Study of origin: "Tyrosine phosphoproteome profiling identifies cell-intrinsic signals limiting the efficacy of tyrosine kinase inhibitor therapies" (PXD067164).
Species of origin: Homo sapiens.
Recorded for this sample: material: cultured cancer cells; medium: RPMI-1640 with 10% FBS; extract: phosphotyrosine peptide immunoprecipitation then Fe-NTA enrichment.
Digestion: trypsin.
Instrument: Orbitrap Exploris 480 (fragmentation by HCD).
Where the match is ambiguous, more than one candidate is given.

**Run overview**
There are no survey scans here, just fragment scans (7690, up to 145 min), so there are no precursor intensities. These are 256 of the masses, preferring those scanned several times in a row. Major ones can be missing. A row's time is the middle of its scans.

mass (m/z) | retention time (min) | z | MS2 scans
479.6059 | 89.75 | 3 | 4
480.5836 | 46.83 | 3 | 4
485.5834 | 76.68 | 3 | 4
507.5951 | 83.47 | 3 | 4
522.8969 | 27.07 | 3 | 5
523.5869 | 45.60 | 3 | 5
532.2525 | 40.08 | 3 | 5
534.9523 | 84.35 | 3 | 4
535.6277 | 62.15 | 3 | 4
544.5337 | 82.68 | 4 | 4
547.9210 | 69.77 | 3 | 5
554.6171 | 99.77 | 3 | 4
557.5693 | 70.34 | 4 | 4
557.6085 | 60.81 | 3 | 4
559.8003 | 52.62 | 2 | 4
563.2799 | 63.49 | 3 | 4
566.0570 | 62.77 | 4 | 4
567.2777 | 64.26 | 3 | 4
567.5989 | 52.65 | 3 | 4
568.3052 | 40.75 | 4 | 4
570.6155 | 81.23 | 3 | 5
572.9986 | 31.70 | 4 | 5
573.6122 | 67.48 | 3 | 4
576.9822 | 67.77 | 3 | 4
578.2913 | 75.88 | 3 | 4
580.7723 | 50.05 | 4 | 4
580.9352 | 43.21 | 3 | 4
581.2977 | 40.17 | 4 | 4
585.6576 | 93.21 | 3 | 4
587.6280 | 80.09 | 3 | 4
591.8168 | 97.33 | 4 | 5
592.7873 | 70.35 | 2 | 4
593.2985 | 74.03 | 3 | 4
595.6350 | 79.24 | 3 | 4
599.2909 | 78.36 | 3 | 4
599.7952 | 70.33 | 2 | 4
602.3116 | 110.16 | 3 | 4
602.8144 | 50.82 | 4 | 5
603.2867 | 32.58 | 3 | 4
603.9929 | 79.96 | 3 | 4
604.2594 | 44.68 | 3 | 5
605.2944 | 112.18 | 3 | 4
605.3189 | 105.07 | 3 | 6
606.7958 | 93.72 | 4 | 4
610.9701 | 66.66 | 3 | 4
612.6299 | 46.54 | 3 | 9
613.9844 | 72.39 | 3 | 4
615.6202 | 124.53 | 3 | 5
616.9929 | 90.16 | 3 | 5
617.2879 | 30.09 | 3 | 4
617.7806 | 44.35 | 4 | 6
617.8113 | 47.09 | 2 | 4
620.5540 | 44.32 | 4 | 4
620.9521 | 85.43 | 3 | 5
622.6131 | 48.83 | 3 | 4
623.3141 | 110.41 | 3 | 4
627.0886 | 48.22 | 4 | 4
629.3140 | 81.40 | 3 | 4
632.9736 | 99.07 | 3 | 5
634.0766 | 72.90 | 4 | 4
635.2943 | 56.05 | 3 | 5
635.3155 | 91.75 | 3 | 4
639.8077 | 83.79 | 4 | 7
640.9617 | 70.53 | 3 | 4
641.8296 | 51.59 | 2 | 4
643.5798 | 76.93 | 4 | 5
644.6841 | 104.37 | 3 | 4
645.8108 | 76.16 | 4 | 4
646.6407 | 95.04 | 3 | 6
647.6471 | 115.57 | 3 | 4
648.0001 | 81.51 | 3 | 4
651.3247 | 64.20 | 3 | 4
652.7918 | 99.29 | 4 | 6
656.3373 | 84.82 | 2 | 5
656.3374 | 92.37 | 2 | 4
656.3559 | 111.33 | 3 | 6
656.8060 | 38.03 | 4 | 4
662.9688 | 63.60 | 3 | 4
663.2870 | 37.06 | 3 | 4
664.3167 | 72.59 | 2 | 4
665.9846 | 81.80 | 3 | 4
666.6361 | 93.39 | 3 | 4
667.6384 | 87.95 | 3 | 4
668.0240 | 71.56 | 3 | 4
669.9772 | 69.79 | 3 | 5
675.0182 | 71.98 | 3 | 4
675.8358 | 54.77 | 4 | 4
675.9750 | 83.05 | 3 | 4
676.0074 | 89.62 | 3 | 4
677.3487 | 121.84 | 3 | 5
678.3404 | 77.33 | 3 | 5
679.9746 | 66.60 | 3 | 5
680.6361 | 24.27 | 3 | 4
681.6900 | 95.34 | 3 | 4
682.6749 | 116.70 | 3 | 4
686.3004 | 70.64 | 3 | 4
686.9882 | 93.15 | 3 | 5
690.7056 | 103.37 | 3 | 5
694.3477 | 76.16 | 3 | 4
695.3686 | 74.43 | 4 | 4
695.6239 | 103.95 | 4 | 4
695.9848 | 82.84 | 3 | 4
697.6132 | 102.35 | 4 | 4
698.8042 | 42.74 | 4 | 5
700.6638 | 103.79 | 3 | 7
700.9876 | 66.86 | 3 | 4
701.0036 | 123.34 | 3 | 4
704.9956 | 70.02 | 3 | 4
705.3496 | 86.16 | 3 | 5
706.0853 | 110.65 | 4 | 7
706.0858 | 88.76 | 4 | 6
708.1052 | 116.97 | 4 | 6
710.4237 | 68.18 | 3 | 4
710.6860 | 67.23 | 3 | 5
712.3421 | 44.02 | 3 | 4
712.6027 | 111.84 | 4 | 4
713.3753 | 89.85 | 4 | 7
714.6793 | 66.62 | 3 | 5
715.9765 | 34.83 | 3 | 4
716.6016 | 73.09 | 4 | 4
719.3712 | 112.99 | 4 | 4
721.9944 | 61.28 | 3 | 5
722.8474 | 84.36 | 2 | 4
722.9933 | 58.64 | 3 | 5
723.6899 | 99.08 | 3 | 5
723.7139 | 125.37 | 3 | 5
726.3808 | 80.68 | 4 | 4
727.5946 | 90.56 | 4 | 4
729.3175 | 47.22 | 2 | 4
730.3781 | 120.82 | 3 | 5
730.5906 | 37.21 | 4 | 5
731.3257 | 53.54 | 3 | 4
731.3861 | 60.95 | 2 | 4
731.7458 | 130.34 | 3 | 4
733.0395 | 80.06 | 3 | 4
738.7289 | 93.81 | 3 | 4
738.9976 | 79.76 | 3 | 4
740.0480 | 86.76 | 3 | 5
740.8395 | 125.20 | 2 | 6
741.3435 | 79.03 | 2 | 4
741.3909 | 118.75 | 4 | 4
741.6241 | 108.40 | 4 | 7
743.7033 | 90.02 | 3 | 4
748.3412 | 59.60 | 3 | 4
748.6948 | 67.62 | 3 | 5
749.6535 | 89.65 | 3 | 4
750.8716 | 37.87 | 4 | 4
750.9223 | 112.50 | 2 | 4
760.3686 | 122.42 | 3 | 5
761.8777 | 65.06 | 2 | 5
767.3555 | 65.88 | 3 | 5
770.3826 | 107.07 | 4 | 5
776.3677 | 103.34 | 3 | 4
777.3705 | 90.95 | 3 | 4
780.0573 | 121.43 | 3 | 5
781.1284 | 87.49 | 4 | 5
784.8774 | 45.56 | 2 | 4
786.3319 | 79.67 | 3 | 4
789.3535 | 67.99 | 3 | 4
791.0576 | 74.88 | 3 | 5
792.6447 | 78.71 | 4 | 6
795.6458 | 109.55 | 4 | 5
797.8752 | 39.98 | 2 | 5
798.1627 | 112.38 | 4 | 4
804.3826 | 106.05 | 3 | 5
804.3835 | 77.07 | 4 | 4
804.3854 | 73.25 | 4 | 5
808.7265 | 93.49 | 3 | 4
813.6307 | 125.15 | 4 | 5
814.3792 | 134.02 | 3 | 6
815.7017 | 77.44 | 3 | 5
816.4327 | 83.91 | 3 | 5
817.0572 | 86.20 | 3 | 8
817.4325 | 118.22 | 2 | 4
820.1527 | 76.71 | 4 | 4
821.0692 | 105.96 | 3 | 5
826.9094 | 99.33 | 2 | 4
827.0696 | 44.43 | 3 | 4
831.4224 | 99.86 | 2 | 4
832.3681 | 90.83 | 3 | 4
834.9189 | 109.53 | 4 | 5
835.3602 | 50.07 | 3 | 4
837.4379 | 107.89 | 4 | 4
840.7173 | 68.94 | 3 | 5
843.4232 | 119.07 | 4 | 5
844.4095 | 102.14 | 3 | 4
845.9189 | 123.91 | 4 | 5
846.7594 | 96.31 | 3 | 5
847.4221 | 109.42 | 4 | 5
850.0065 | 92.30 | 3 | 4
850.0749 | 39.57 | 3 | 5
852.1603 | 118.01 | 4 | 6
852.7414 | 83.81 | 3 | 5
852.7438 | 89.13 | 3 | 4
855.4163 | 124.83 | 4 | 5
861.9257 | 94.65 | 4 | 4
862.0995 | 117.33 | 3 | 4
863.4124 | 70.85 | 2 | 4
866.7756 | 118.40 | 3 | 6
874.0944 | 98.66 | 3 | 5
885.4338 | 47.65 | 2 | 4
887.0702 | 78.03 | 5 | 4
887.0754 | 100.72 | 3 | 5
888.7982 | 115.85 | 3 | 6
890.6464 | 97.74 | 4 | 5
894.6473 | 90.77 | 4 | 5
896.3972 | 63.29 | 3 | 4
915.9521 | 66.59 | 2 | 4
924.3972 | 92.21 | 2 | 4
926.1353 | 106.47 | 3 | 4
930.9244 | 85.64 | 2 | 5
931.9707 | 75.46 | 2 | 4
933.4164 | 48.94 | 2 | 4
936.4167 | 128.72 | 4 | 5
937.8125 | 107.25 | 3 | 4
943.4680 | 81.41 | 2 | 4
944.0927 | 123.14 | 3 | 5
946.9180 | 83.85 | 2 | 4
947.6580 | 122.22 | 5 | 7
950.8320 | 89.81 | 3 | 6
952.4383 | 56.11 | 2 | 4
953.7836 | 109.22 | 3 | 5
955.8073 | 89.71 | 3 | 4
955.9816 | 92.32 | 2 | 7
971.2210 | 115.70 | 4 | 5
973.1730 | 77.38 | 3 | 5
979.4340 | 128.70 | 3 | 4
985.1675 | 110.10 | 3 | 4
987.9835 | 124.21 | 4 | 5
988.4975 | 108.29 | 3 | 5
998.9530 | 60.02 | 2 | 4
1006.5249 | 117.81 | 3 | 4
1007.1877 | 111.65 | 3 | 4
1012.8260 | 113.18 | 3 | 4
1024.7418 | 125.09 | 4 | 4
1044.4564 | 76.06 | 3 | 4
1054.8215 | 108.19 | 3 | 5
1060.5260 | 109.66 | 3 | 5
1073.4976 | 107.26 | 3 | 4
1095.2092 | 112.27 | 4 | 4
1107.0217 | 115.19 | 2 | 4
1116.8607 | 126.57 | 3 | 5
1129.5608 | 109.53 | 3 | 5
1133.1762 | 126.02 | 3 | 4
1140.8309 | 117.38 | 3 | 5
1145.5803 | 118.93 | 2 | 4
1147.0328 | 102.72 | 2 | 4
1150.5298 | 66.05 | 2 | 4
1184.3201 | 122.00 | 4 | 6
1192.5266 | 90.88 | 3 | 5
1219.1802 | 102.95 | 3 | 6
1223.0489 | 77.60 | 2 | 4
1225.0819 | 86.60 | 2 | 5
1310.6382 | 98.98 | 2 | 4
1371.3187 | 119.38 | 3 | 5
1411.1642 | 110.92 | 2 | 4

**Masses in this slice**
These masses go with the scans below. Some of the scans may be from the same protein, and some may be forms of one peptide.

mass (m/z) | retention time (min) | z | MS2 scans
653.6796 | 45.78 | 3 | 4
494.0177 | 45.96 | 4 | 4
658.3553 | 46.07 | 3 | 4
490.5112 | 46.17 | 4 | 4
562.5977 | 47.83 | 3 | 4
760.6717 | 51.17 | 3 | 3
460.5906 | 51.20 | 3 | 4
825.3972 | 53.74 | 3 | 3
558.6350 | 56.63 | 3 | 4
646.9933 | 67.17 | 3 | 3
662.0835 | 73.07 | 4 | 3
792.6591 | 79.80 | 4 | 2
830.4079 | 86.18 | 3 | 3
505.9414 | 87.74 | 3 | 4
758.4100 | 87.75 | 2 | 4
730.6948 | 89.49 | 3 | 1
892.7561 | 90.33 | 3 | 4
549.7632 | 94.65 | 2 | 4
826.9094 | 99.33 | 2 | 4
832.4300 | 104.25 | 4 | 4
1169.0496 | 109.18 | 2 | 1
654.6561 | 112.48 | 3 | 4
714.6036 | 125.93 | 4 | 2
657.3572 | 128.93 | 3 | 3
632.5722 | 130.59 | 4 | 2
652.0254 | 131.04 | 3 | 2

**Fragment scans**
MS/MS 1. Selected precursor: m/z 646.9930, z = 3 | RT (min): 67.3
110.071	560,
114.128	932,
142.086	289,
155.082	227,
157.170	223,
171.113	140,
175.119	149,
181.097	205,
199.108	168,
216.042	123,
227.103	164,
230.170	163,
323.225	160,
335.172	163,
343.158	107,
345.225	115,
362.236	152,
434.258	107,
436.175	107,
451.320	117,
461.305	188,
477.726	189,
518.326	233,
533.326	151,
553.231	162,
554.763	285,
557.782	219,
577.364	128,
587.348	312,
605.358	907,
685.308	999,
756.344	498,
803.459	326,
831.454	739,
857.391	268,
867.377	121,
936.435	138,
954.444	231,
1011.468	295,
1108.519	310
Leading candidate: [TMTpro]-GVGSPEPGPTAPY[Phospho]LGR (0.99)
Source protein: Palmitoyltransferase ZDHHC5 (ZDHHC5, Q9C0B5)
Annotation:
  155.08 internal-PG
  171.11 internal-LG
  175.12 y1+
  181.10 internal-PT-H2O
  199.11 internal-PT
  216.04 imm Y(ph)
  227.10 internal-PE
  343.16 y5++
  345.23 y3+
  362.24 b1+
  461.31 b2+
  477.73 y8++
  518.33 b3+
  554.76 y10++
  577.36 a4+
  587.35 b4-H2O+
  605.36 b4+
  685.31 y5+
  756.34 y6+
  803.46 a6+
  831.45 b6+
  857.39 y7+
  936.44 y8-H2O+
  954.44 y8+
  1011.47 y9+
  1108.52 y10+

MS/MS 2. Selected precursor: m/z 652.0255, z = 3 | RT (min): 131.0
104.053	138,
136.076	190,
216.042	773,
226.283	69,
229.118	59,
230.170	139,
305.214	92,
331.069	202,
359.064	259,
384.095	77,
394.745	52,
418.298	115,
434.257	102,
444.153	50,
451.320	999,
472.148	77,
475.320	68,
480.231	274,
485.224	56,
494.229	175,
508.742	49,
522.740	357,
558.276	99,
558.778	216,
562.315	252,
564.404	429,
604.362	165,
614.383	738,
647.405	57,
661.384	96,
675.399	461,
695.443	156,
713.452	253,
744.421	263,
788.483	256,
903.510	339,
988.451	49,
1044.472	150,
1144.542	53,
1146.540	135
Leading candidate: [TMTpro]-EQLIDY[Phospho]LMLK[TMTpro] (0.99)
Source protein: Erbin (ERBIN, Q96RT1)
Annotation:
  104.05 imm M
  136.08 imm Y
  216.04 imm Y(ph)
  229.12 internal-ID
  305.21 intact tag
  331.07 internal-DY[Phospho]-CO
  359.06 internal-DY[Phospho]
  434.26 b1+
  451.32 y1+
  472.15 internal-IDY[Phospho]
  562.32 b2+
  564.40 y2+
  647.41 a3+
  675.40 b3+
  695.44 y3+
  788.48 b4+
  903.51 b5+
  1146.54 b6+

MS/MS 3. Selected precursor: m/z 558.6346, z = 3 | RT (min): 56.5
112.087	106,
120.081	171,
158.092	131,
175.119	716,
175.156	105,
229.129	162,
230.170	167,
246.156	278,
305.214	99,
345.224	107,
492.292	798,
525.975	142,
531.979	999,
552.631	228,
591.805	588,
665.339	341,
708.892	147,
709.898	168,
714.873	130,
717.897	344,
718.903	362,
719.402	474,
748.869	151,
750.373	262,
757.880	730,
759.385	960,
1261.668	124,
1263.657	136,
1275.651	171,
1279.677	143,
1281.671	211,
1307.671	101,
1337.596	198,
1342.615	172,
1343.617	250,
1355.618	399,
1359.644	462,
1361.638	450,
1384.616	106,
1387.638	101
Leading candidate: [TMTpro]-SK[TMTpro]Y[Phospho]DFVAR (0.98)
Source protein: Epidermal growth factor receptor kinase substrate 8 (EPS8, Q12929)
Annotation:
  112.09 imm R-NH3
  120.08 imm F
  158.09 y1-NH3+
  175.12 y1+
  229.13 y2-NH3+
  246.16 y2+
  305.21 intact tag
  345.22 y3+
  492.29 y4+
  525.98 parent-H3PO4+++
  552.63 parent-H2O+++
  591.81 b4++
  665.34 b5++
  714.87 b6++

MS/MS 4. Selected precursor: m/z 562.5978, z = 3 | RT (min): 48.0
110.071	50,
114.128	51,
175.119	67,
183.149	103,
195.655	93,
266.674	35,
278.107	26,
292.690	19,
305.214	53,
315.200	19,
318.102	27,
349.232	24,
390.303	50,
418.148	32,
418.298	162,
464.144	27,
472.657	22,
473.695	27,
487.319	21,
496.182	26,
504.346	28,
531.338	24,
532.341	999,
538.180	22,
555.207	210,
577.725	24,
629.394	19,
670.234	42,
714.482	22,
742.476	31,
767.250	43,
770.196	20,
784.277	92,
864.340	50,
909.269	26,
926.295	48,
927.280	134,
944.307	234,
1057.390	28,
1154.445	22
Leading candidate: [TMTpro]-INPIC[Carbamidomethyl]NDHY[Phospho]R (0.99)
Source protein: Lymphokine-activated killer T-cell-originated protein kinase (PBK, Q96KB5)
Annotation:
  110.07 imm H
  175.12 y1+
  278.11 y3++
  305.21 intact tag
  390.30 a1+
  418.15 y2+
  418.30 b1+
  464.14 y6-NH3++
  472.66 y6++
  504.35 a2+
  532.34 b2+
  538.18 y3-NH3+
  555.21 y3+
  577.73 y8++
  629.39 b3+
  670.23 y4+
  714.48 a4+
  742.48 b4+
  767.25 y5-NH3+
  784.28 y5+
  926.30 y6-H2O+
  927.28 y6-NH3+
  944.31 y6+
  1057.39 y7+
  1154.45 y8+

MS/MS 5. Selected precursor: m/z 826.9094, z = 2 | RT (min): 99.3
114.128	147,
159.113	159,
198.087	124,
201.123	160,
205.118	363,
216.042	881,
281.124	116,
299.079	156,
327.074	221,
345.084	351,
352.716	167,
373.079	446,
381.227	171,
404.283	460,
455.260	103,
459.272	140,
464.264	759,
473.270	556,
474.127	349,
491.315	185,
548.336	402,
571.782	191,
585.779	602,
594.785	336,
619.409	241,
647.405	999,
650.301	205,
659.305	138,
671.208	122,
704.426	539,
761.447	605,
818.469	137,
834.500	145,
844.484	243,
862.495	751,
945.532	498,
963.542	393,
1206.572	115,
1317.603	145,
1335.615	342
Leading candidate: [TMTpro]-VSGVGGTTY[Phospho]EISV (0.98)
Source protein: Palmitoyltransferase ZDHHC5 (ZDHHC5, Q9C0B5) (or a close relative)
Annotation:
  201.12 internal-IS
  205.12 y2+
  216.04 imm Y(ph)
  327.07 internal-TY[Phospho]-H2O
  345.08 internal-TY[Phospho]
  373.08 internal-Y[Phospho]E
  404.28 b1+
  474.13 internal-TY[Phospho]E
  491.32 b2+
  548.34 b3+
  619.41 a4+
  647.41 b4+
  704.43 b5+
  761.45 b6+
  834.50 a7+
  844.48 b7-H2O+
  862.50 b7+
  945.53 b8-H2O+
  963.54 b8+
  1206.57 b9+
  1317.60 b10-H2O+
  1335.62 b10+

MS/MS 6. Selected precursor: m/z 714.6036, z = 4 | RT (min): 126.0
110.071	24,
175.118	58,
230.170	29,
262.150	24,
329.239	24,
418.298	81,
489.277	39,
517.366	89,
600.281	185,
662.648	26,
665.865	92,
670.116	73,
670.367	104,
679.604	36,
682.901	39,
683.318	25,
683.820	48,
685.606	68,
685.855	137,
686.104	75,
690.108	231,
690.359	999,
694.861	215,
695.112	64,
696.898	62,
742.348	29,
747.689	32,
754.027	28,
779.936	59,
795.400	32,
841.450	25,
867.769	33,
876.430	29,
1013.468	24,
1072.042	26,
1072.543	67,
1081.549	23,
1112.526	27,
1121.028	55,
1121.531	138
Leading candidate: [TMTpro]-LVPTGPTHREPS[Phospho]PVRY[Phospho]DNLSR (0.90)
Source protein: Palmitoyltransferase ZDHHC5 (ZDHHC5, Q9C0B5)
Annotation:
  110.07 imm H
  175.12 y1+
  262.15 y2+
  418.30 b1+
  489.28 y4+
  517.37 b2+
  600.28 y9++
  683.32 y11-H3PO4++
  690.11 parent-H3PO4++++
  696.90 b10++
  779.94 b12-H3PO4++
  1121.03 y19-H3PO4++
  1121.53 y19-H3PO4++ isotope

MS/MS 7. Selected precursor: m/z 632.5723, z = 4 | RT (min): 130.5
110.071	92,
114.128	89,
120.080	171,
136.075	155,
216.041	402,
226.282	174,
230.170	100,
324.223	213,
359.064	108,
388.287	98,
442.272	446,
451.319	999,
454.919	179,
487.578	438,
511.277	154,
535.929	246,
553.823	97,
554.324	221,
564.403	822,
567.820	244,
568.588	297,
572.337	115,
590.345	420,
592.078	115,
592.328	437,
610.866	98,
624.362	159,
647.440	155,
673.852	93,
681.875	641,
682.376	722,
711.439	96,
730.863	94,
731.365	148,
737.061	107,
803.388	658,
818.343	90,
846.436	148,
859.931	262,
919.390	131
Leading candidate: [TMTpro]-HPS[Phospho]REQLIDY[Phospho]LM[Oxidation]LK[TMTpro] (0.99)
Source protein: Erbin (ERBIN, Q96RT1)
Annotation:
  110.07 imm H
  136.08 imm Y
  216.04 imm Y(ph)
  359.06 internal-DY[Phospho]
  442.27 b1+
  451.32 y1+
  487.58 b9+++
  511.28 b6-H3PO4++
  564.40 y2+
  567.82 b7-H3PO4++
  568.59 b10+++
  624.36 b8-H3PO4++
  647.44 y3-CH4SO+
  681.88 b9-H3PO4++
  682.38 b9-H3PO4++ isotope
  711.44 y3+
  730.86 b9++
  731.37 b9++ isotope
  803.39 b10-H3PO4++
  859.93 b11-H3PO4++

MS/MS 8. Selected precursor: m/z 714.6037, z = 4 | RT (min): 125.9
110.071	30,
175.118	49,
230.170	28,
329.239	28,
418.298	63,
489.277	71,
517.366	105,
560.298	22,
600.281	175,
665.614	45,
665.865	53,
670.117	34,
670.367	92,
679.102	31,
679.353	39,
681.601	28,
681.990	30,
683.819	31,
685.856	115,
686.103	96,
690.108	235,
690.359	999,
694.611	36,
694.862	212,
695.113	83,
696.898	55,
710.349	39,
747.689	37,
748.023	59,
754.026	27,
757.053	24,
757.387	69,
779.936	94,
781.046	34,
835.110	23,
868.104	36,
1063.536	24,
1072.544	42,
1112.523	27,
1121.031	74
The same precursor as scan 6 and at about the same time. Shared peaks include scan 6's b1+, b2+, b10++, y1+, y4+ and y9++.
Leading candidate: [TMTpro]-LVPTGPTHREPS[Phospho]PVRY[Phospho]DNLSR (0.85); or another sequence or form (0.15)
Source protein: Palmitoyltransferase ZDHHC5 (ZDHHC5, Q9C0B5)
Annotation:
  110.07 imm H
  175.12 y1+
  418.30 b1+
  489.28 y4+
  517.37 b2+
  600.28 y9++
  690.11 parent-H3PO4++++
  696.90 b10++
  710.35 parent-NH3++++
  779.94 b12-H3PO4++
  1121.03 y19-H3PO4++

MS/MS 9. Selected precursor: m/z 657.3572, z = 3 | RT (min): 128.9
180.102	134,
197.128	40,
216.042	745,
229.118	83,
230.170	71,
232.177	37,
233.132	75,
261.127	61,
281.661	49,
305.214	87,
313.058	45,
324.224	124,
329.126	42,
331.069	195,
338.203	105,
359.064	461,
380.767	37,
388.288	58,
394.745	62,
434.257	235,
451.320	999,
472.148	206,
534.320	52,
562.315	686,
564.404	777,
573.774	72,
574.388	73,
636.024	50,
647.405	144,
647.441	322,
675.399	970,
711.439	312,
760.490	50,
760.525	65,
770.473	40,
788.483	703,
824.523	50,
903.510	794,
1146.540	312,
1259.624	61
Compared with scan 2, this peptide measures about 16.00 Da heavier. Shared peaks include scan 2's b1+, b2+, b3+, b4+, b5+, b6+, y1+ and y2+. Moved by the same mass: scan 2's y3+ to 711.44.
Leading candidate: [TMTpro]-EQLIDY[Phospho]LM[Oxidation]LK[TMTpro] (0.99)
Source protein: Erbin (ERBIN, Q96RT1)
Annotation:
  216.04 imm Y(ph)
  229.12 internal-ID
  233.13 internal-LM[Oxidation]-CO
  261.13 internal-LM[Oxidation]
  305.21 intact tag
  331.07 internal-DY[Phospho]-CO
  359.06 internal-DY[Phospho]
  434.26 b1+
  451.32 y1+
  472.15 internal-IDY[Phospho]
  534.32 a2+
  562.32 b2+
  564.40 y2+
  636.02 parent-CH4SO+++
  647.41 a3+
  647.44 y3-CH4SO+
  675.40 b3+
  711.44 y3+
  760.49 a4+
  760.53 y4-CH4SO+
  770.47 b4-H2O+
  788.48 b4+
  824.52 y4+
  903.51 b5+
  1146.54 b6+
  1259.62 b7+

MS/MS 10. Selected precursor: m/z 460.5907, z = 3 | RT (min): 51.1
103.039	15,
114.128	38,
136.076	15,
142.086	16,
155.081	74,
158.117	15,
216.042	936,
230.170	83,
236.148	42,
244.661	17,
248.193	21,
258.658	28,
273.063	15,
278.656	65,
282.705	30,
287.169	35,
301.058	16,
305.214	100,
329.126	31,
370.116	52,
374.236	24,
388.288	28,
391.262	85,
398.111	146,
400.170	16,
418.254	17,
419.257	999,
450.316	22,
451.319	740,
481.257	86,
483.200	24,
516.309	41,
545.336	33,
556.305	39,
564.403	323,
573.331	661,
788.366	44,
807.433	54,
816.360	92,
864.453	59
Leading candidate: no reliable match

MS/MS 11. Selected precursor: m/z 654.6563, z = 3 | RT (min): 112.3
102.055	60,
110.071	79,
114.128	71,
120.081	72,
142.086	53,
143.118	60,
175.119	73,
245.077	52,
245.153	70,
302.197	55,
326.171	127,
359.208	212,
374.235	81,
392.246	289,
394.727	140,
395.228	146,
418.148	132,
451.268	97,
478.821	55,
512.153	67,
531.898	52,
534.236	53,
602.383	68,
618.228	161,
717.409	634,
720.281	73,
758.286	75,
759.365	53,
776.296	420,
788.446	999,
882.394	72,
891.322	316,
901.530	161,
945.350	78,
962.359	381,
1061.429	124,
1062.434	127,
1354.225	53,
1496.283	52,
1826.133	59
Leading candidate: [TMTpro]-SPLDAIVADGTAEY[Phospho]R (0.99)
Source protein: Phospholipid-transporting ATPase IC (ATP8B1, O43520)
Annotation:
  102.06 imm E
  175.12 y1+
  326.17 internal-PLD
  392.25 b1+
  418.15 y2+
  602.38 b3+
  618.23 y4+
  717.41 b4+
  758.29 y6-H2O+
  776.30 y6+
  788.45 b5+
  891.32 y7+
  901.53 b6+
  962.36 y8+
  1061.43 y9+
  1062.43 y9+ isotope

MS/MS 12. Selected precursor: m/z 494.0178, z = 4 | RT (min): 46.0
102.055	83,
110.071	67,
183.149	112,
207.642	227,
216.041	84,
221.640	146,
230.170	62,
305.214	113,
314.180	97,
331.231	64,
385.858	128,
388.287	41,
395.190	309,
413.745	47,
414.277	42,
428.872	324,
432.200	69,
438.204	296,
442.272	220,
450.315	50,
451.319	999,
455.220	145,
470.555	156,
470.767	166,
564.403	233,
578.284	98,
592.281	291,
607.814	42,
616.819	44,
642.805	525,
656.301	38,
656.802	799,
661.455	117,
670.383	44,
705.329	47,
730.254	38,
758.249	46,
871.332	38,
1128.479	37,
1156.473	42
Leading candidate: [TMTpro]-HIDRNY[Phospho]EPLK[TMTpro] (0.99)
Source protein: Epidermal growth factor receptor kinase substrate 8 (EPS8, Q12929)
Annotation:
  102.06 imm E
  110.07 imm H
  216.04 imm Y(ph)
  221.64 b1++
  305.21 intact tag
  314.18 b5+++
  331.23 y3++
  395.19 b6+++
  413.75 b4++
  414.28 a1+
  438.20 b7+++
  442.27 b1+
  451.32 y1+
  470.56 b8+++
  470.77 b5++
  564.40 y2+
  592.28 b6++
  656.80 b7++
  661.46 y3+
  670.38 b3+
  705.33 b8++

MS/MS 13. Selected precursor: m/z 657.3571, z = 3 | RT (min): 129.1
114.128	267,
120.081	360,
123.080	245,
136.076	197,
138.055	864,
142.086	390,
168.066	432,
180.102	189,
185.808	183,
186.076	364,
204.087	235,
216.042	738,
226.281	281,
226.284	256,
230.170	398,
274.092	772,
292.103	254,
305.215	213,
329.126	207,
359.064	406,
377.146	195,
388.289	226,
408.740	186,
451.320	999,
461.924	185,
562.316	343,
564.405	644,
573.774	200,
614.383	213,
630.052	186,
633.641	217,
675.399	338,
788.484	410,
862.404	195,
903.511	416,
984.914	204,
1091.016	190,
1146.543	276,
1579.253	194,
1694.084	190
Same precursor as scan 9 and at about the same time. Recurring here: scan 9's b2+, b3+, b4+, b5+, b6+, y1+ and y2+.
Leading candidate: [TMTpro]-EQLIDY[Phospho]LM[Oxidation]LK[TMTpro] (0.99)
Source protein: Erbin (ERBIN, Q96RT1)
Annotation:
  136.08 imm Y
  216.04 imm Y(ph)
  305.22 intact tag
  451.32 y1+
  562.32 b2+
  564.41 y2+
  675.40 b3+
  788.48 b4+
  903.51 b5+
  1146.54 b6+

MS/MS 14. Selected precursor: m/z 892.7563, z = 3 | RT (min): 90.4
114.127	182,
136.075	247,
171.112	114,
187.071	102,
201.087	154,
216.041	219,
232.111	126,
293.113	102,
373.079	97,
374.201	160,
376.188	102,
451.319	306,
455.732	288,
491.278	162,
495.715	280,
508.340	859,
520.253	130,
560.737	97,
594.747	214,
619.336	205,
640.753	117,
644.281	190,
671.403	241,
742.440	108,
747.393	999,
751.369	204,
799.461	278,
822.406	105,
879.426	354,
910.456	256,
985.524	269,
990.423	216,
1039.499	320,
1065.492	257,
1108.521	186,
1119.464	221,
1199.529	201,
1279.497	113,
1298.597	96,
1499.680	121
Leading candidate: [TMTpro]-ADQQYEC[Carbamidomethyl]VAEIGEGAY[Phospho]GK[TMTpro] (0.99)
Source protein: Cyclin-dependent kinase 6 (CDK6, Q00534)
Annotation:
  136.08 imm Y
  171.11 internal-VA
  187.07 internal-GE
  201.09 internal-AE
  216.04 imm Y(ph)
  293.11 internal-YE
  376.19 y3++
  451.32 y1+
  491.28 b2+
  508.34 y2+
  619.34 b3+
  747.39 b4+
  751.37 y3+
  822.41 y4+
  879.43 y5+
  910.46 b5+
  1039.50 b6+
  1065.49 y7+
  1199.53 b7+
  1298.60 b8+

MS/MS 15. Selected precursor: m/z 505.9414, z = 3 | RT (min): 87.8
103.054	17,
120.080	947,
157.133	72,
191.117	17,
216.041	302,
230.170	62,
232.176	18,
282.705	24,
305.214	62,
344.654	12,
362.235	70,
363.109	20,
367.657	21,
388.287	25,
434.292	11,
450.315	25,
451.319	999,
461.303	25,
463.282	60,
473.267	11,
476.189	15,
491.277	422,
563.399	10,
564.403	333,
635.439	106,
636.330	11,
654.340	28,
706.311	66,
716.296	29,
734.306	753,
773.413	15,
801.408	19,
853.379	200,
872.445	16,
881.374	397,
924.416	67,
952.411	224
Leading candidate: [TMTpro]-GEY[Phospho]FAIK[TMTpro] (0.99)
Source protein: Protein kinase C delta type (PRKCD, Q05655)
Annotation:
  120.08 imm F
  216.04 imm Y(ph)
  282.71 y2++
  305.21 intact tag
  362.24 b1+
  434.29 y1-NH3+
  451.32 y1+
  463.28 a2+
  473.27 b2-H2O+
  491.28 b2+
  564.40 y2+
  635.44 y3+
  706.31 a3+
  716.30 b3-H2O+
  734.31 b3+
  853.38 a4+
  881.37 b4+
  924.42 a5+
  952.41 b5+

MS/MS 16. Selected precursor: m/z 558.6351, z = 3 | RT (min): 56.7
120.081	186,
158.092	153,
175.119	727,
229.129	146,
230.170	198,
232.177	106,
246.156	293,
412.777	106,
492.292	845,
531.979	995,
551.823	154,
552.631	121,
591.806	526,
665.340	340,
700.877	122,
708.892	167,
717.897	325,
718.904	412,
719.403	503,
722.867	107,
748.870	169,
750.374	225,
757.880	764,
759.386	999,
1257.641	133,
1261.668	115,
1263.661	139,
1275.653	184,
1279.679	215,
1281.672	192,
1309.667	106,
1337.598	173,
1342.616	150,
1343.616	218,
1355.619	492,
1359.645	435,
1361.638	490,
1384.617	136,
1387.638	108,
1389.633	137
Same precursor as scan 3 and at about the same time. The peaks in common include that scan's b4++, b5++, y1+, y2+ and y4+.
Leading candidate: [TMTpro]-SK[TMTpro]Y[Phospho]DFVAR (0.99)
Source protein: Epidermal growth factor receptor kinase substrate 8 (EPS8, Q12929)
Annotation:
  120.08 imm F
  158.09 y1-NH3+
  175.12 y1+
  229.13 y2-NH3+
  246.16 y2+
  412.78 b2++
  492.29 y4+
  552.63 parent-H2O+++
  591.81 b4++
  665.34 b5++

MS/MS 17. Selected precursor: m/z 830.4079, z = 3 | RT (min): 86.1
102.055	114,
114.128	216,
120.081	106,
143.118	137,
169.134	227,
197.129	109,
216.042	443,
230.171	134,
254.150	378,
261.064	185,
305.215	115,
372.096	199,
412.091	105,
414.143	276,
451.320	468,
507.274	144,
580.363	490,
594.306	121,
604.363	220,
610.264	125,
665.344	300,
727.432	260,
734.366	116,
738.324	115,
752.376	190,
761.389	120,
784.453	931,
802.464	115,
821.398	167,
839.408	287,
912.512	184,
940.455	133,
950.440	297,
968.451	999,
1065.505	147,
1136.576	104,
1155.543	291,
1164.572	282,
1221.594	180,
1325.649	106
Leading candidate: [TMTpro]-SDSASSEPVGIY[Phospho]QGFEK[TMTpro] (0.99)
Source protein: Protein kinase C delta type (PRKCD, Q05655)
Annotation:
  102.06 imm E
  120.08 imm F
  169.13 internal-PV-CO
  197.13 internal-PV
  216.04 imm Y(ph)
  254.15 internal-PVG
  305.22 intact tag
  372.10 internal-Y[Phospho]Q
  414.14 internal-GIY[Phospho]
  451.32 y1+
  507.27 b2+
  580.36 y2+
  594.31 b3+
  610.26 internal-PVGIY[Phospho]
  665.34 b4+
  727.43 y3+
  734.37 b5-H2O+
  738.32 internal-PVGIY[Phospho]Q
  752.38 b5+
  761.39 y10++
  784.45 y4+
  821.40 b6-H2O+
  839.41 b6+
  912.51 y5+
  940.46 a7+
  950.44 b7-H2O+
  968.45 b7+
  1065.51 b8+
  1136.58 a9+
  1155.54 y6+
  1164.57 b9+
  1221.59 b10+
  1325.65 y8+

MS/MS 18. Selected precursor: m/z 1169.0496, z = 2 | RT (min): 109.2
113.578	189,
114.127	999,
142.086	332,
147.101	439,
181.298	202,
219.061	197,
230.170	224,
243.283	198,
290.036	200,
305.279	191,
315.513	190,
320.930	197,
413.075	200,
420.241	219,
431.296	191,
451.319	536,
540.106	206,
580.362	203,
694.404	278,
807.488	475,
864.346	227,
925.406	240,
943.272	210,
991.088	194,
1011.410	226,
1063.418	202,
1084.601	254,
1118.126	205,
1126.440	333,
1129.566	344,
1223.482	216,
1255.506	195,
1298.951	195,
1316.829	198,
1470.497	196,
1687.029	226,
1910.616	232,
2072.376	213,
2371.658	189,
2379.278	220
Leading candidate: [TMTpro]-DY[Phospho]SNFDQEFLNEK[TMTpro] (0.99)
Source protein: Protein kinase C delta type (PRKCD, Q05655)
Annotation:
  420.24 b1+
  451.32 y1+
  580.36 y2+
  694.40 y3+
  807.49 y4+
  864.35 b4+
  1011.41 b5+
  1126.44 b6+

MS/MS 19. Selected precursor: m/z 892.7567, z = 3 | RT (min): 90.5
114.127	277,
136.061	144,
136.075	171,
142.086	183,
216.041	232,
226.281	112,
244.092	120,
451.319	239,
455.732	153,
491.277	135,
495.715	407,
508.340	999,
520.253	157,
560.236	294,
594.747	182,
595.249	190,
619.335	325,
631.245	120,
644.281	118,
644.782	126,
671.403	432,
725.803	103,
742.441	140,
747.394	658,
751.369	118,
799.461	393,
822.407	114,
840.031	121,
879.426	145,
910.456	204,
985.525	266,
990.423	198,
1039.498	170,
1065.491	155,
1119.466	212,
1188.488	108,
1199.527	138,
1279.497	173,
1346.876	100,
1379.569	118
The same precursor as scan 14 and at about the same time. Shared peaks include that scan's b6+, b7+, y1+, y2+, y3+, y4+, y5+ and y7+.
Leading candidate: [TMTpro]-ADQQYEC[Carbamidomethyl]VAEIGEGAY[Phospho]GK[TMTpro] (0.75); or [TMTpro]-ADQQY[Phospho]EC[Carbamidomethyl]VAEIGEGAYGK[TMTpro] (0.20)
Source protein: Cyclin-dependent kinase 6 (CDK6, Q00534)
Annotation for the leading candidate:
  136.08 imm Y
  216.04 imm Y(ph)
  244.09 internal-DQ
  451.32 y1+
  491.28 b2+
  508.34 y2+
  619.34 b3+
  747.39 b4+
  751.37 y3+
  822.41 y4+
  879.43 y5+
  910.46 b5+
  1039.50 b6+
  1065.49 y7+
  1199.53 b7+

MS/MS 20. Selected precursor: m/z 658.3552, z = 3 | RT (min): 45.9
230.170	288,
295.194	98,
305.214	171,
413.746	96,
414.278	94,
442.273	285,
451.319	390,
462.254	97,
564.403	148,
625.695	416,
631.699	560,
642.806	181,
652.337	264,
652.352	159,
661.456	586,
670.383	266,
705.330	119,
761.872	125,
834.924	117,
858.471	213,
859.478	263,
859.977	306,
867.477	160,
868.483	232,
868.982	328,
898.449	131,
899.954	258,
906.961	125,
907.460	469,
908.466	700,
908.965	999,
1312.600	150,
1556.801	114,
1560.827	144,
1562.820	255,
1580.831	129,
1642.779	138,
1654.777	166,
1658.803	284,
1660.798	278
Same neutral mass as scan 12, in a different charge state and at about the same time. The peaks in common include scan 12's b1+, b3+, b4++, b8++, y1+, y2+ and y3+.
Leading candidate: [TMTpro]-HIDRNY[Phospho]EPLK[TMTpro] (0.99)
Source protein: Epidermal growth factor receptor kinase substrate 8 (EPS8, Q12929)
Annotation:
  305.21 intact tag
  413.75 b4++
  414.28 a1+
  442.27 b1+
  451.32 y1+
  462.25 b5-NH3++
  564.40 y2+
  625.70 parent-H3PO4+++
  652.34 y7++
  652.35 parent-H2O+++
  661.46 y3+
  670.38 b3+
  705.33 b8++
  761.87 b9++
  1312.60 b7+

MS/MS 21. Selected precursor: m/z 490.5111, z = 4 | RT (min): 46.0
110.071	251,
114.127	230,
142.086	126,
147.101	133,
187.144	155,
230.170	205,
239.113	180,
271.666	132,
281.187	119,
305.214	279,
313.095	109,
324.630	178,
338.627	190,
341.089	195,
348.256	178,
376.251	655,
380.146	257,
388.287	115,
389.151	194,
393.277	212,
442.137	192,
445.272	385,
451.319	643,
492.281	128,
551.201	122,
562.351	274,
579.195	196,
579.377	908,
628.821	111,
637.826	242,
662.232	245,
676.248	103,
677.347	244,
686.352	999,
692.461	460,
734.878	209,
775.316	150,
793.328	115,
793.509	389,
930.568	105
Leading candidate: [TMTpro]-ADPPY[Phospho]THTIQK[TMTpro] (0.98)
Source protein: Epidermal growth factor receptor kinase substrate 8 (EPS8, Q12929)
Annotation:
  110.07 imm H
  239.11 internal-TH
  305.21 intact tag
  313.10 internal-PY[Phospho]-CO
  341.09 internal-PY[Phospho]
  348.26 a1+
  376.25 b1+
  442.14 internal-PY[Phospho]T
  451.32 y1+
  562.35 y2-NH3+
  579.20 internal-PY[Phospho]TH
  579.38 y2+
  628.82 y7-H2O++
  637.83 y7++
  676.25 internal-PPY[Phospho]TH
  677.35 y8-H2O++
  686.35 y8++
  692.46 y3+
  734.88 y9++
  793.33 internal-PY[Phospho]THTI
  793.51 y4+
  930.57 y5+

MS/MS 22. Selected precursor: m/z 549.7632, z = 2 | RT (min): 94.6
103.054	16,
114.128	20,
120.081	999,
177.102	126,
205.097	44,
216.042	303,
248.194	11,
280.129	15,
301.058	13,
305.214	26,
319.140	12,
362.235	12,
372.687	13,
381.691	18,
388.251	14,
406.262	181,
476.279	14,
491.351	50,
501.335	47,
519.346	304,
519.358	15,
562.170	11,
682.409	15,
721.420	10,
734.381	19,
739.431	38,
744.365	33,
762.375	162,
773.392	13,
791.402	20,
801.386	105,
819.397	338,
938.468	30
Leading candidate: [TMTpro]-TLY[Phospho]GFGG (0.99)
Source protein: Histone H4 (H4C1, P62805)
Annotation:
  120.08 imm F
  177.10 internal-GF-CO
  205.10 internal-GF
  216.04 imm Y(ph)
  280.13 y3+
  301.06 internal-Y[Phospho]G
  305.21 intact tag
  319.14 y4-H2O+
  406.26 b1+
  491.35 a2+
  501.34 b2-H2O+
  519.35 b2+
  734.38 a3+
  744.37 b3-H2O+
  762.38 b3+
  791.40 a4+
  801.39 b4-H2O+
  819.40 b4+

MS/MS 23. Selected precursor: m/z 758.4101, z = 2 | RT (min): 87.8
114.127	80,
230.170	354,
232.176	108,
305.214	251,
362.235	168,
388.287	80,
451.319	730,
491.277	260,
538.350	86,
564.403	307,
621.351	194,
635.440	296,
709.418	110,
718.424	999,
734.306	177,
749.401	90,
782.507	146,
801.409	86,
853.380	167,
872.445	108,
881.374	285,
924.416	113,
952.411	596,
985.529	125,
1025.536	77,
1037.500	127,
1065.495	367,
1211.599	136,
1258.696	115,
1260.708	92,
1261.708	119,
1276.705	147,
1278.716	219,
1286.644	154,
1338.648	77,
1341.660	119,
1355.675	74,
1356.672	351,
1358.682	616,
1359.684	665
The same neutral mass as scan 15, in a different charge state and at about the same time. Shared peaks include scan 15's b1+, b2+, b3+, b4+, b5+, y1+, y2+ and y3+.
Leading candidate: [TMTpro]-GEY[Phospho]FAIK[TMTpro] (0.99)
Source protein: Protein kinase C delta type (PRKCD, Q05655)
Annotation:
  305.21 intact tag
  362.24 b1+
  451.32 y1+
  491.28 b2+
  564.40 y2+
  635.44 y3+
  709.42 parent-H3PO4++
  734.31 b3+
  749.40 parent-H2O++
  782.51 y4+
  853.38 a4+
  881.37 b4+
  924.42 a5+
  952.41 b5+
  1025.54 y5+
  1037.50 a6+
  1065.50 b6+

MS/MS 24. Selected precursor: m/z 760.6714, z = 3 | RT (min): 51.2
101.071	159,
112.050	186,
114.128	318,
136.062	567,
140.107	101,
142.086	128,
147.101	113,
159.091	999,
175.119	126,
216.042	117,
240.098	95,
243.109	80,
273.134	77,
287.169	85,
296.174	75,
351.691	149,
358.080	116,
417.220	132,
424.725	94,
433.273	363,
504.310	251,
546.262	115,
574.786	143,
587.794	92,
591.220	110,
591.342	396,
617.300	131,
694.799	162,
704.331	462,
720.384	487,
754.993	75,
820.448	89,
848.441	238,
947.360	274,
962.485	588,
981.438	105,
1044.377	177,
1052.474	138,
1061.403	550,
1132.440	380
Leading candidate: [TMTpro]-QASEQNWANY[Phospho]SAEQNR (0.99)
Source protein: Gap junction alpha-1 protein (GJA1, P17302)
Annotation:
  101.07 imm Q
  159.09 imm W
  175.12 y1+
  216.04 imm Y(ph)
  243.11 internal-QN
  358.08 internal-NY[Phospho]
  417.22 y3+
  433.27 b1+
  504.31 b2+
  546.26 y4+
  591.34 b3+
  617.30 y5+
  704.33 y6+
  720.38 b4+
  754.99 parent-NH3+++
  820.45 a5+
  848.44 b5+
  947.36 y7+
  962.49 b6+
  1044.38 y8-NH3+
  1061.40 y8+
  1132.44 y9+

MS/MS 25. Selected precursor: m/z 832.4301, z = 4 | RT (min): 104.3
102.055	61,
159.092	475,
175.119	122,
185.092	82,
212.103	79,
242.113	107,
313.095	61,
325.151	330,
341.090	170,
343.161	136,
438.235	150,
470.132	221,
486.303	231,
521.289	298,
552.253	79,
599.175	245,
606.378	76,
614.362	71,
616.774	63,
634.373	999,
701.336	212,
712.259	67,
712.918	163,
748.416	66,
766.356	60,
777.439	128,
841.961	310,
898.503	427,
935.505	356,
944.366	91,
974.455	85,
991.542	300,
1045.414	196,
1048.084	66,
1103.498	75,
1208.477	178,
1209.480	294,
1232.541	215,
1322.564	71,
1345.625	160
Leading candidate: [TMTpro]-SELPY[Phospho]EELWLEEGK[TMTpro]PSHQPLTR (0.99)
Source protein: GRB2-associated and regulator of MAPK protein 1 (GAREM1, Q9H706)
Annotation:
  102.06 imm E
  159.09 imm W
  175.12 y1+
  185.09 internal-PS
  313.10 internal-PY[Phospho]-CO
  341.09 internal-PY[Phospho]
  470.13 internal-PY[Phospho]E
  486.30 y4+
  521.29 b2+
  599.18 internal-PY[Phospho]EE
  606.38 a3+
  614.36 y5+
  634.37 b3+
  712.26 internal-PY[Phospho]EEL
  712.92 y10++
  748.42 internal-EEGK[TMTpro]
  777.44 y11++
  841.96 y12++
  898.50 y13++
  935.51 y8+
  974.46 b5+
  991.54 y14++
  1048.08 y15++
  1103.50 b6+
  1232.54 b7+
  1345.63 b8+

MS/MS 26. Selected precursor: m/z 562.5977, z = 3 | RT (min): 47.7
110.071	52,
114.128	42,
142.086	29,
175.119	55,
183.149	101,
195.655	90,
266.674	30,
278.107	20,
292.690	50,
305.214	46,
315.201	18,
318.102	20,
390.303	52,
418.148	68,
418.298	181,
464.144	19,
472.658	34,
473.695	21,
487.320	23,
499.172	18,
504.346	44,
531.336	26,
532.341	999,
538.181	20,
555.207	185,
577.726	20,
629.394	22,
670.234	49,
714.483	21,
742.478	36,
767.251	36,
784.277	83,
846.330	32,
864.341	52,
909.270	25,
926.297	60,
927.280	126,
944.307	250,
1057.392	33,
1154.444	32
The same precursor as scan 4 and at about the same time. Shared peaks include scan 4's y3++, y4+, y5+, y6+, y6++, y7+, y8+ and y8++.
Leading candidate: [TMTpro]-INPIC[Carbamidomethyl]NDHY[Phospho]R (0.99)
Source protein: Lymphokine-activated killer T-cell-originated protein kinase (PBK, Q96KB5)
Annotation:
  110.07 imm H
  175.12 y1+
  278.11 y3++
  305.21 intact tag
  390.30 a1+
  418.15 y2+
  418.30 b1+
  464.14 y6-NH3++
  472.66 y6++
  504.35 a2+
  532.34 b2+
  538.18 y3-NH3+
  555.21 y3+
  577.73 y8++
  629.39 b3+
  670.23 y4+
  714.48 a4+
  742.48 b4+
  767.25 y5-NH3+
  784.28 y5+
  926.30 y6-H2O+
  927.28 y6-NH3+
  944.31 y6+
  1057.39 y7+
  1154.44 y8+

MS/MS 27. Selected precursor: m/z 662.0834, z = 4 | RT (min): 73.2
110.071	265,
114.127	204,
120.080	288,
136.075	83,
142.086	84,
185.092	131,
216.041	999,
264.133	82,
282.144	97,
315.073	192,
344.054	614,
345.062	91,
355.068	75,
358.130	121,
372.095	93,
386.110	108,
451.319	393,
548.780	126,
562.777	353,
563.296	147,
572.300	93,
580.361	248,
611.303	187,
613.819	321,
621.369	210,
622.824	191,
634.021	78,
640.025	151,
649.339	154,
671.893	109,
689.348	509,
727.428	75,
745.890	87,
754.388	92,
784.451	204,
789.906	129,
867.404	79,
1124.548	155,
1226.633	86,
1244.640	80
Relative to scan 17, this peptide measures about 156.10 Da heavier. Shared peaks include that scan's y1+, y2+, y3+ and y4+. Shifted by that mass: scan 17's b7+ to 1124.55 (b8+ here).
Leading candidate: [TMTpro]-RSDSASSEPVGIY[Phospho]QGFEK[TMTpro] (0.99)
Source protein: Protein kinase C delta type (PRKCD, Q05655)
Annotation:
  120.08 imm F
  136.08 imm Y
  216.04 imm Y(ph)
  451.32 y1+
  562.78 b8++
  580.36 y2+
  611.30 b9++
  689.35 b11++
  727.43 y3+
  745.89 b12++
  784.45 y4+
  867.40 b13++
  1124.55 b8+

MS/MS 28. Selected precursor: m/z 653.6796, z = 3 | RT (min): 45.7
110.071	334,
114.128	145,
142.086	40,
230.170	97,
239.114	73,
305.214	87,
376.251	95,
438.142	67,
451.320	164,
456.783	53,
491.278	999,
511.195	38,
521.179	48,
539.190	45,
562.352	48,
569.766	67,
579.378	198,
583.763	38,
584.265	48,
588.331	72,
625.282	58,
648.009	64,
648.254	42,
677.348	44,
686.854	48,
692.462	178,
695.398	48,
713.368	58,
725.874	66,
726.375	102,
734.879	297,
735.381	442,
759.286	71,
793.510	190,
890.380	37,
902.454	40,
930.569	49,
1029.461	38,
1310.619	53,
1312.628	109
The same neutral mass as scan 21, in a different charge state and at about the same time. Shared peaks include scan 21's b1+, y1+, y2+, y3+, y4+, y5+ and y9++.
Leading candidate: [TMTpro]-ADPPY[Phospho]THTIQK[TMTpro] (0.95)
Source protein: Epidermal growth factor receptor kinase substrate 8 (EPS8, Q12929)
Annotation:
  110.07 imm H
  239.11 internal-TH
  305.21 intact tag
  376.25 b1+
  438.14 internal-PPY[Phospho]
  451.32 y1+
  456.78 y5-H2O++
  491.28 b2+
  539.19 internal-PPY[Phospho]T
  562.35 y2-NH3+
  579.38 y2+
  583.76 b7++
  584.27 b7++ isotope
  588.33 b3+
  625.28 b8-H2O++
  648.01 parent-NH3+++
  677.35 y8-H2O++
  692.46 y3+
  725.87 y9-H2O++
  726.38 y9-H2O++ isotope
  734.88 y9++
  735.38 y9++ isotope
  793.51 y4+
  930.57 y5+
  1029.46 b6+

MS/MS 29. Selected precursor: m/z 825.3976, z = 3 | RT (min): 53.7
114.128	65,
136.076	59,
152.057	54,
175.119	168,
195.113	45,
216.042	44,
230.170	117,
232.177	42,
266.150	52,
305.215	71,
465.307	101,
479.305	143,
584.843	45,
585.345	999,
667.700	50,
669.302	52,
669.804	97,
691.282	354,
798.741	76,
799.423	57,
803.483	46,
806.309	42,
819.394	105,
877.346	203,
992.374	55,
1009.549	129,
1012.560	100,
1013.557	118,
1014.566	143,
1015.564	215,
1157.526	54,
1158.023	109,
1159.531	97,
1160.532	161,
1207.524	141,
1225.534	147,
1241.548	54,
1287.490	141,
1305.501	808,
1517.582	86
Leading candidate: [TMTpro]-GK[TMTpro]YPDPSEDADSSY[Phospho]VR (0.90)
Source protein: Sprouty-related, EVH1 domain-containing protein 2 (SPRED2, Q7Z698)
Annotation:
  136.08 imm Y
  175.12 y1+
  216.04 imm Y(ph)
  305.22 intact tag
  479.31 b3++
  585.35 b5++
  691.28 y5+
  799.42 b9++
  806.31 y6+
  819.39 parent-H2O+++
  877.35 y7+
  992.37 y8+
  1287.49 y11-H2O+
  1305.50 y11+
  1517.58 y13+

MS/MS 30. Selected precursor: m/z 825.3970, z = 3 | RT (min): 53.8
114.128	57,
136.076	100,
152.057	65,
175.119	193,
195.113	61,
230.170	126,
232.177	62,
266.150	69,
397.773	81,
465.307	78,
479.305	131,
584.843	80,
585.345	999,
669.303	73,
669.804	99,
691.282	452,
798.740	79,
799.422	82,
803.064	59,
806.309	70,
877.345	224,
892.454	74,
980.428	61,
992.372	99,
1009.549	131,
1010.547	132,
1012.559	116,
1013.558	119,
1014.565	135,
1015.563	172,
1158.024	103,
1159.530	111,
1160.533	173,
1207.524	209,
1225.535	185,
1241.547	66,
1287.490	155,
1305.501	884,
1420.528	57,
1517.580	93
The same precursor as scan 29 and at about the same time. Recurring here: that scan's b9++, y1+, y5+, y6+, y7+, y8+, y11+ and y13+.
Leading candidate: [TMTpro]-GK[TMTpro]YPDPSEDADSSY[Phospho]VR (0.99)
Source protein: Sprouty-related, EVH1 domain-containing protein 2 (SPRED2, Q7Z698)
Annotation:
  136.08 imm Y
  175.12 y1+
  397.77 b2++
  479.31 b3++
  585.35 b5++
  691.28 y5+
  799.42 b9++
  806.31 y6+
  877.35 y7+
  892.45 b11++
  992.37 y8+
  1287.49 y11-H2O+
  1305.50 y11+
  1420.53 y12+
  1517.58 y13+

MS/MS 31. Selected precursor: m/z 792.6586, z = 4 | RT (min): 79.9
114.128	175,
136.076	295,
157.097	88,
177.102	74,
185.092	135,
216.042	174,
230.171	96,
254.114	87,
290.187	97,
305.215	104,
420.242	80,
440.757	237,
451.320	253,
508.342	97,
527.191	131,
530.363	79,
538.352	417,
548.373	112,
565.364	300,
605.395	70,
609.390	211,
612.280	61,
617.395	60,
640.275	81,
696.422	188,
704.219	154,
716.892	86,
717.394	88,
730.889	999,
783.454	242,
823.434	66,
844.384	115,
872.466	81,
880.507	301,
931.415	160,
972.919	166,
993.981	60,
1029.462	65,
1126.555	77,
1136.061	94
Leading candidate: [TMTpro]-DTC[Carbamidomethyl]YSPK[TMTpro]PSVY[Phospho]LSTPSSASK[TMTpro] (0.95)
Source protein: CD2-associated protein (CD2AP, Q9Y5K6)
Annotation:
  136.08 imm Y
  157.10 internal-SP-CO
  185.09 internal-SP
  216.04 imm Y(ph)
  305.22 intact tag
  420.24 b1+
  440.76 y6++
  451.32 y1+
  527.19 internal-PSVY[Phospho]
  530.36 internal-PK[TMTpro]
  538.35 y2+
  609.39 y3+
  617.40 internal-SPK[TMTpro]
  640.28 internal-PSVY[Phospho]L
  696.42 y4+
  730.89 b7++
  783.45 y5+
  844.38 b4+
  872.47 b10++
  880.51 y6+
  931.42 b5+
  993.98 b11++

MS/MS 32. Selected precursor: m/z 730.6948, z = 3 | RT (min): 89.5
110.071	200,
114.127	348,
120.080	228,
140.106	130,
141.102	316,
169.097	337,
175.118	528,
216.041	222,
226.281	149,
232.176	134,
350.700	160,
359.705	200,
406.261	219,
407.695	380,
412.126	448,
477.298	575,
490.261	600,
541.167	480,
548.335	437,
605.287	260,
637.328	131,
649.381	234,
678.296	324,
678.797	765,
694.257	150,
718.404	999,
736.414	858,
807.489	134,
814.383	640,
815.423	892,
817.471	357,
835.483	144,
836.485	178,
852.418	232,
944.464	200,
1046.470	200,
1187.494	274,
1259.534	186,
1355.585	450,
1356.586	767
Leading candidate: [TMTpro]-TAATSVPAY[Phospho]EPLDSLDR (0.99)
Source protein: RNA-binding protein 15 (RBM15, Q96T37)
Annotation:
  141.10 internal-PA-CO
  169.10 internal-PA
  175.12 y1+
  216.04 imm Y(ph)
  406.26 b1+
  412.13 internal-PAY[Phospho]
  477.30 b2+
  490.26 y4+
  541.17 internal-PAY[Phospho]E
  548.34 b3+
  605.29 y5+
  649.38 b4+
  678.30 y11++
  718.40 b5-H2O+
  736.41 b5+
  807.49 a6+
  815.42 y7+
  817.47 b6-H2O+
  835.48 b6+
  944.46 y8+
  1187.49 y9+
  1355.59 y11+

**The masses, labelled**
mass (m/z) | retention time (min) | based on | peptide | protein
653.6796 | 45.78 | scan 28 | [TMTpro]-ADPPY[Phospho]THTIQK[TMTpro] | EPS8
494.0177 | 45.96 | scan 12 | [TMTpro]-HIDRNY[Phospho]EPLK[TMTpro] | EPS8
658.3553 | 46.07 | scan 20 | [TMTpro]-HIDRNY[Phospho]EPLK[TMTpro] | EPS8
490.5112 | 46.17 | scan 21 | [TMTpro]-ADPPY[Phospho]THTIQK[TMTpro] | EPS8
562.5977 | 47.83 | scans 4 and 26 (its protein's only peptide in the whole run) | [TMTpro]-INPIC[Carbamidomethyl]NDHY[Phospho]R | PBK (rests on one peptide)
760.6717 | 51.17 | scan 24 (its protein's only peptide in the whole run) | [TMTpro]-QASEQNWANY[Phospho]SAEQNR | GJA1 (rests on one peptide)
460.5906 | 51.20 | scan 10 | unassigned | -
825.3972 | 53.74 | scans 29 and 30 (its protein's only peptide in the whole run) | [TMTpro]-GK[TMTpro]YPDPSEDADSSY[Phospho]VR | SPRED2 (rests on one peptide)
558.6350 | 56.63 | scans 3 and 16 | [TMTpro]-SK[TMTpro]Y[Phospho]DFVAR | EPS8
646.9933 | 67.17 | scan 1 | [TMTpro]-GVGSPEPGPTAPY[Phospho]LGR | ZDHHC5
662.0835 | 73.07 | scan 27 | [TMTpro]-RSDSASSEPVGIY[Phospho]QGFEK[TMTpro] | PRKCD
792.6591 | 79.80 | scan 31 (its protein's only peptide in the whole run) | [TMTpro]-DTC[Carbamidomethyl]YSPK[TMTpro]PSVY[Phospho]LSTPSSASK[TMTpro] | CD2AP (rests on one peptide)
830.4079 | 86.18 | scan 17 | [TMTpro]-SDSASSEPVGIY[Phospho]QGFEK[TMTpro] | PRKCD
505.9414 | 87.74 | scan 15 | [TMTpro]-GEY[Phospho]FAIK[TMTpro] | PRKCD
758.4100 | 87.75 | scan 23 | [TMTpro]-GEY[Phospho]FAIK[TMTpro] | PRKCD
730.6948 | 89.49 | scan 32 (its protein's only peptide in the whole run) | [TMTpro]-TAATSVPAY[Phospho]EPLDSLDR | RBM15 (rests on one peptide)
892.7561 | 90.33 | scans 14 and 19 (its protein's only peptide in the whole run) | [TMTpro]-ADQQYEC[Carbamidomethyl]VAEIGEGAY[Phospho]GK[TMTpro] | CDK6 (rests on one peptide)
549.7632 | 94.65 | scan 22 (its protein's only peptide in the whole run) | [TMTpro]-TLY[Phospho]GFGG | H4C1 (rests on one peptide)
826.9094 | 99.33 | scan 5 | [TMTpro]-VSGVGGTTY[Phospho]EISV | ZDHHC5 (or a close relative)
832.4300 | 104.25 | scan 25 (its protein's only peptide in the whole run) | [TMTpro]-SELPY[Phospho]EELWLEEGK[TMTpro]PSHQPLTR | GAREM1 (rests on one peptide)
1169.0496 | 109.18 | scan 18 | [TMTpro]-DY[Phospho]SNFDQEFLNEK[TMTpro] | PRKCD
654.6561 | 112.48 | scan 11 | [TMTpro]-SPLDAIVADGTAEY[Phospho]R | ATP8B1
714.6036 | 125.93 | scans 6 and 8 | [TMTpro]-LVPTGPTHREPS[Phospho]PVRY[Phospho]DNLSR | ZDHHC5
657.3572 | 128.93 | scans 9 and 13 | [TMTpro]-EQLIDY[Phospho]LM[Oxidation]LK[TMTpro] | ERBIN
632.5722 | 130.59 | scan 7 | [TMTpro]-HPS[Phospho]REQLIDY[Phospho]LM[Oxidation]LK[TMTpro] | ERBIN
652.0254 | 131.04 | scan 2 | [TMTpro]-EQLIDY[Phospho]LMLK[TMTpro] | ERBIN

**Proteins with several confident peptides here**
- Scans 1, 5, 6 and 8: 3 peptides of Palmitoyltransferase ZDHHC5 (ZDHHC5, Q9C0B5). These scans cover residues 518-538, 618-633 and 703-715 of its 715 residues. 1 of the peptides could also come from a close relative.
- Scans 2, 7, 9 and 13: 2 peptides of Erbin (ERBIN, Q96RT1). These scans cover residues 1284-1297 of its 1412 residues.
- Scans 3, 12, 16, 20, 21 and 28: 3 peptides of Epidermal growth factor receptor kinase substrate 8 (EPS8, Q12929). These scans cover residues 520-529, 538-545 and 598-608 of its 822 residues.
- Scans 15, 17, 18, 23 and 27: 4 peptides of Protein kinase C delta type (PRKCD, Q05655). These scans cover residues 301-318, 372-378 and 629-641 of its 676 residues.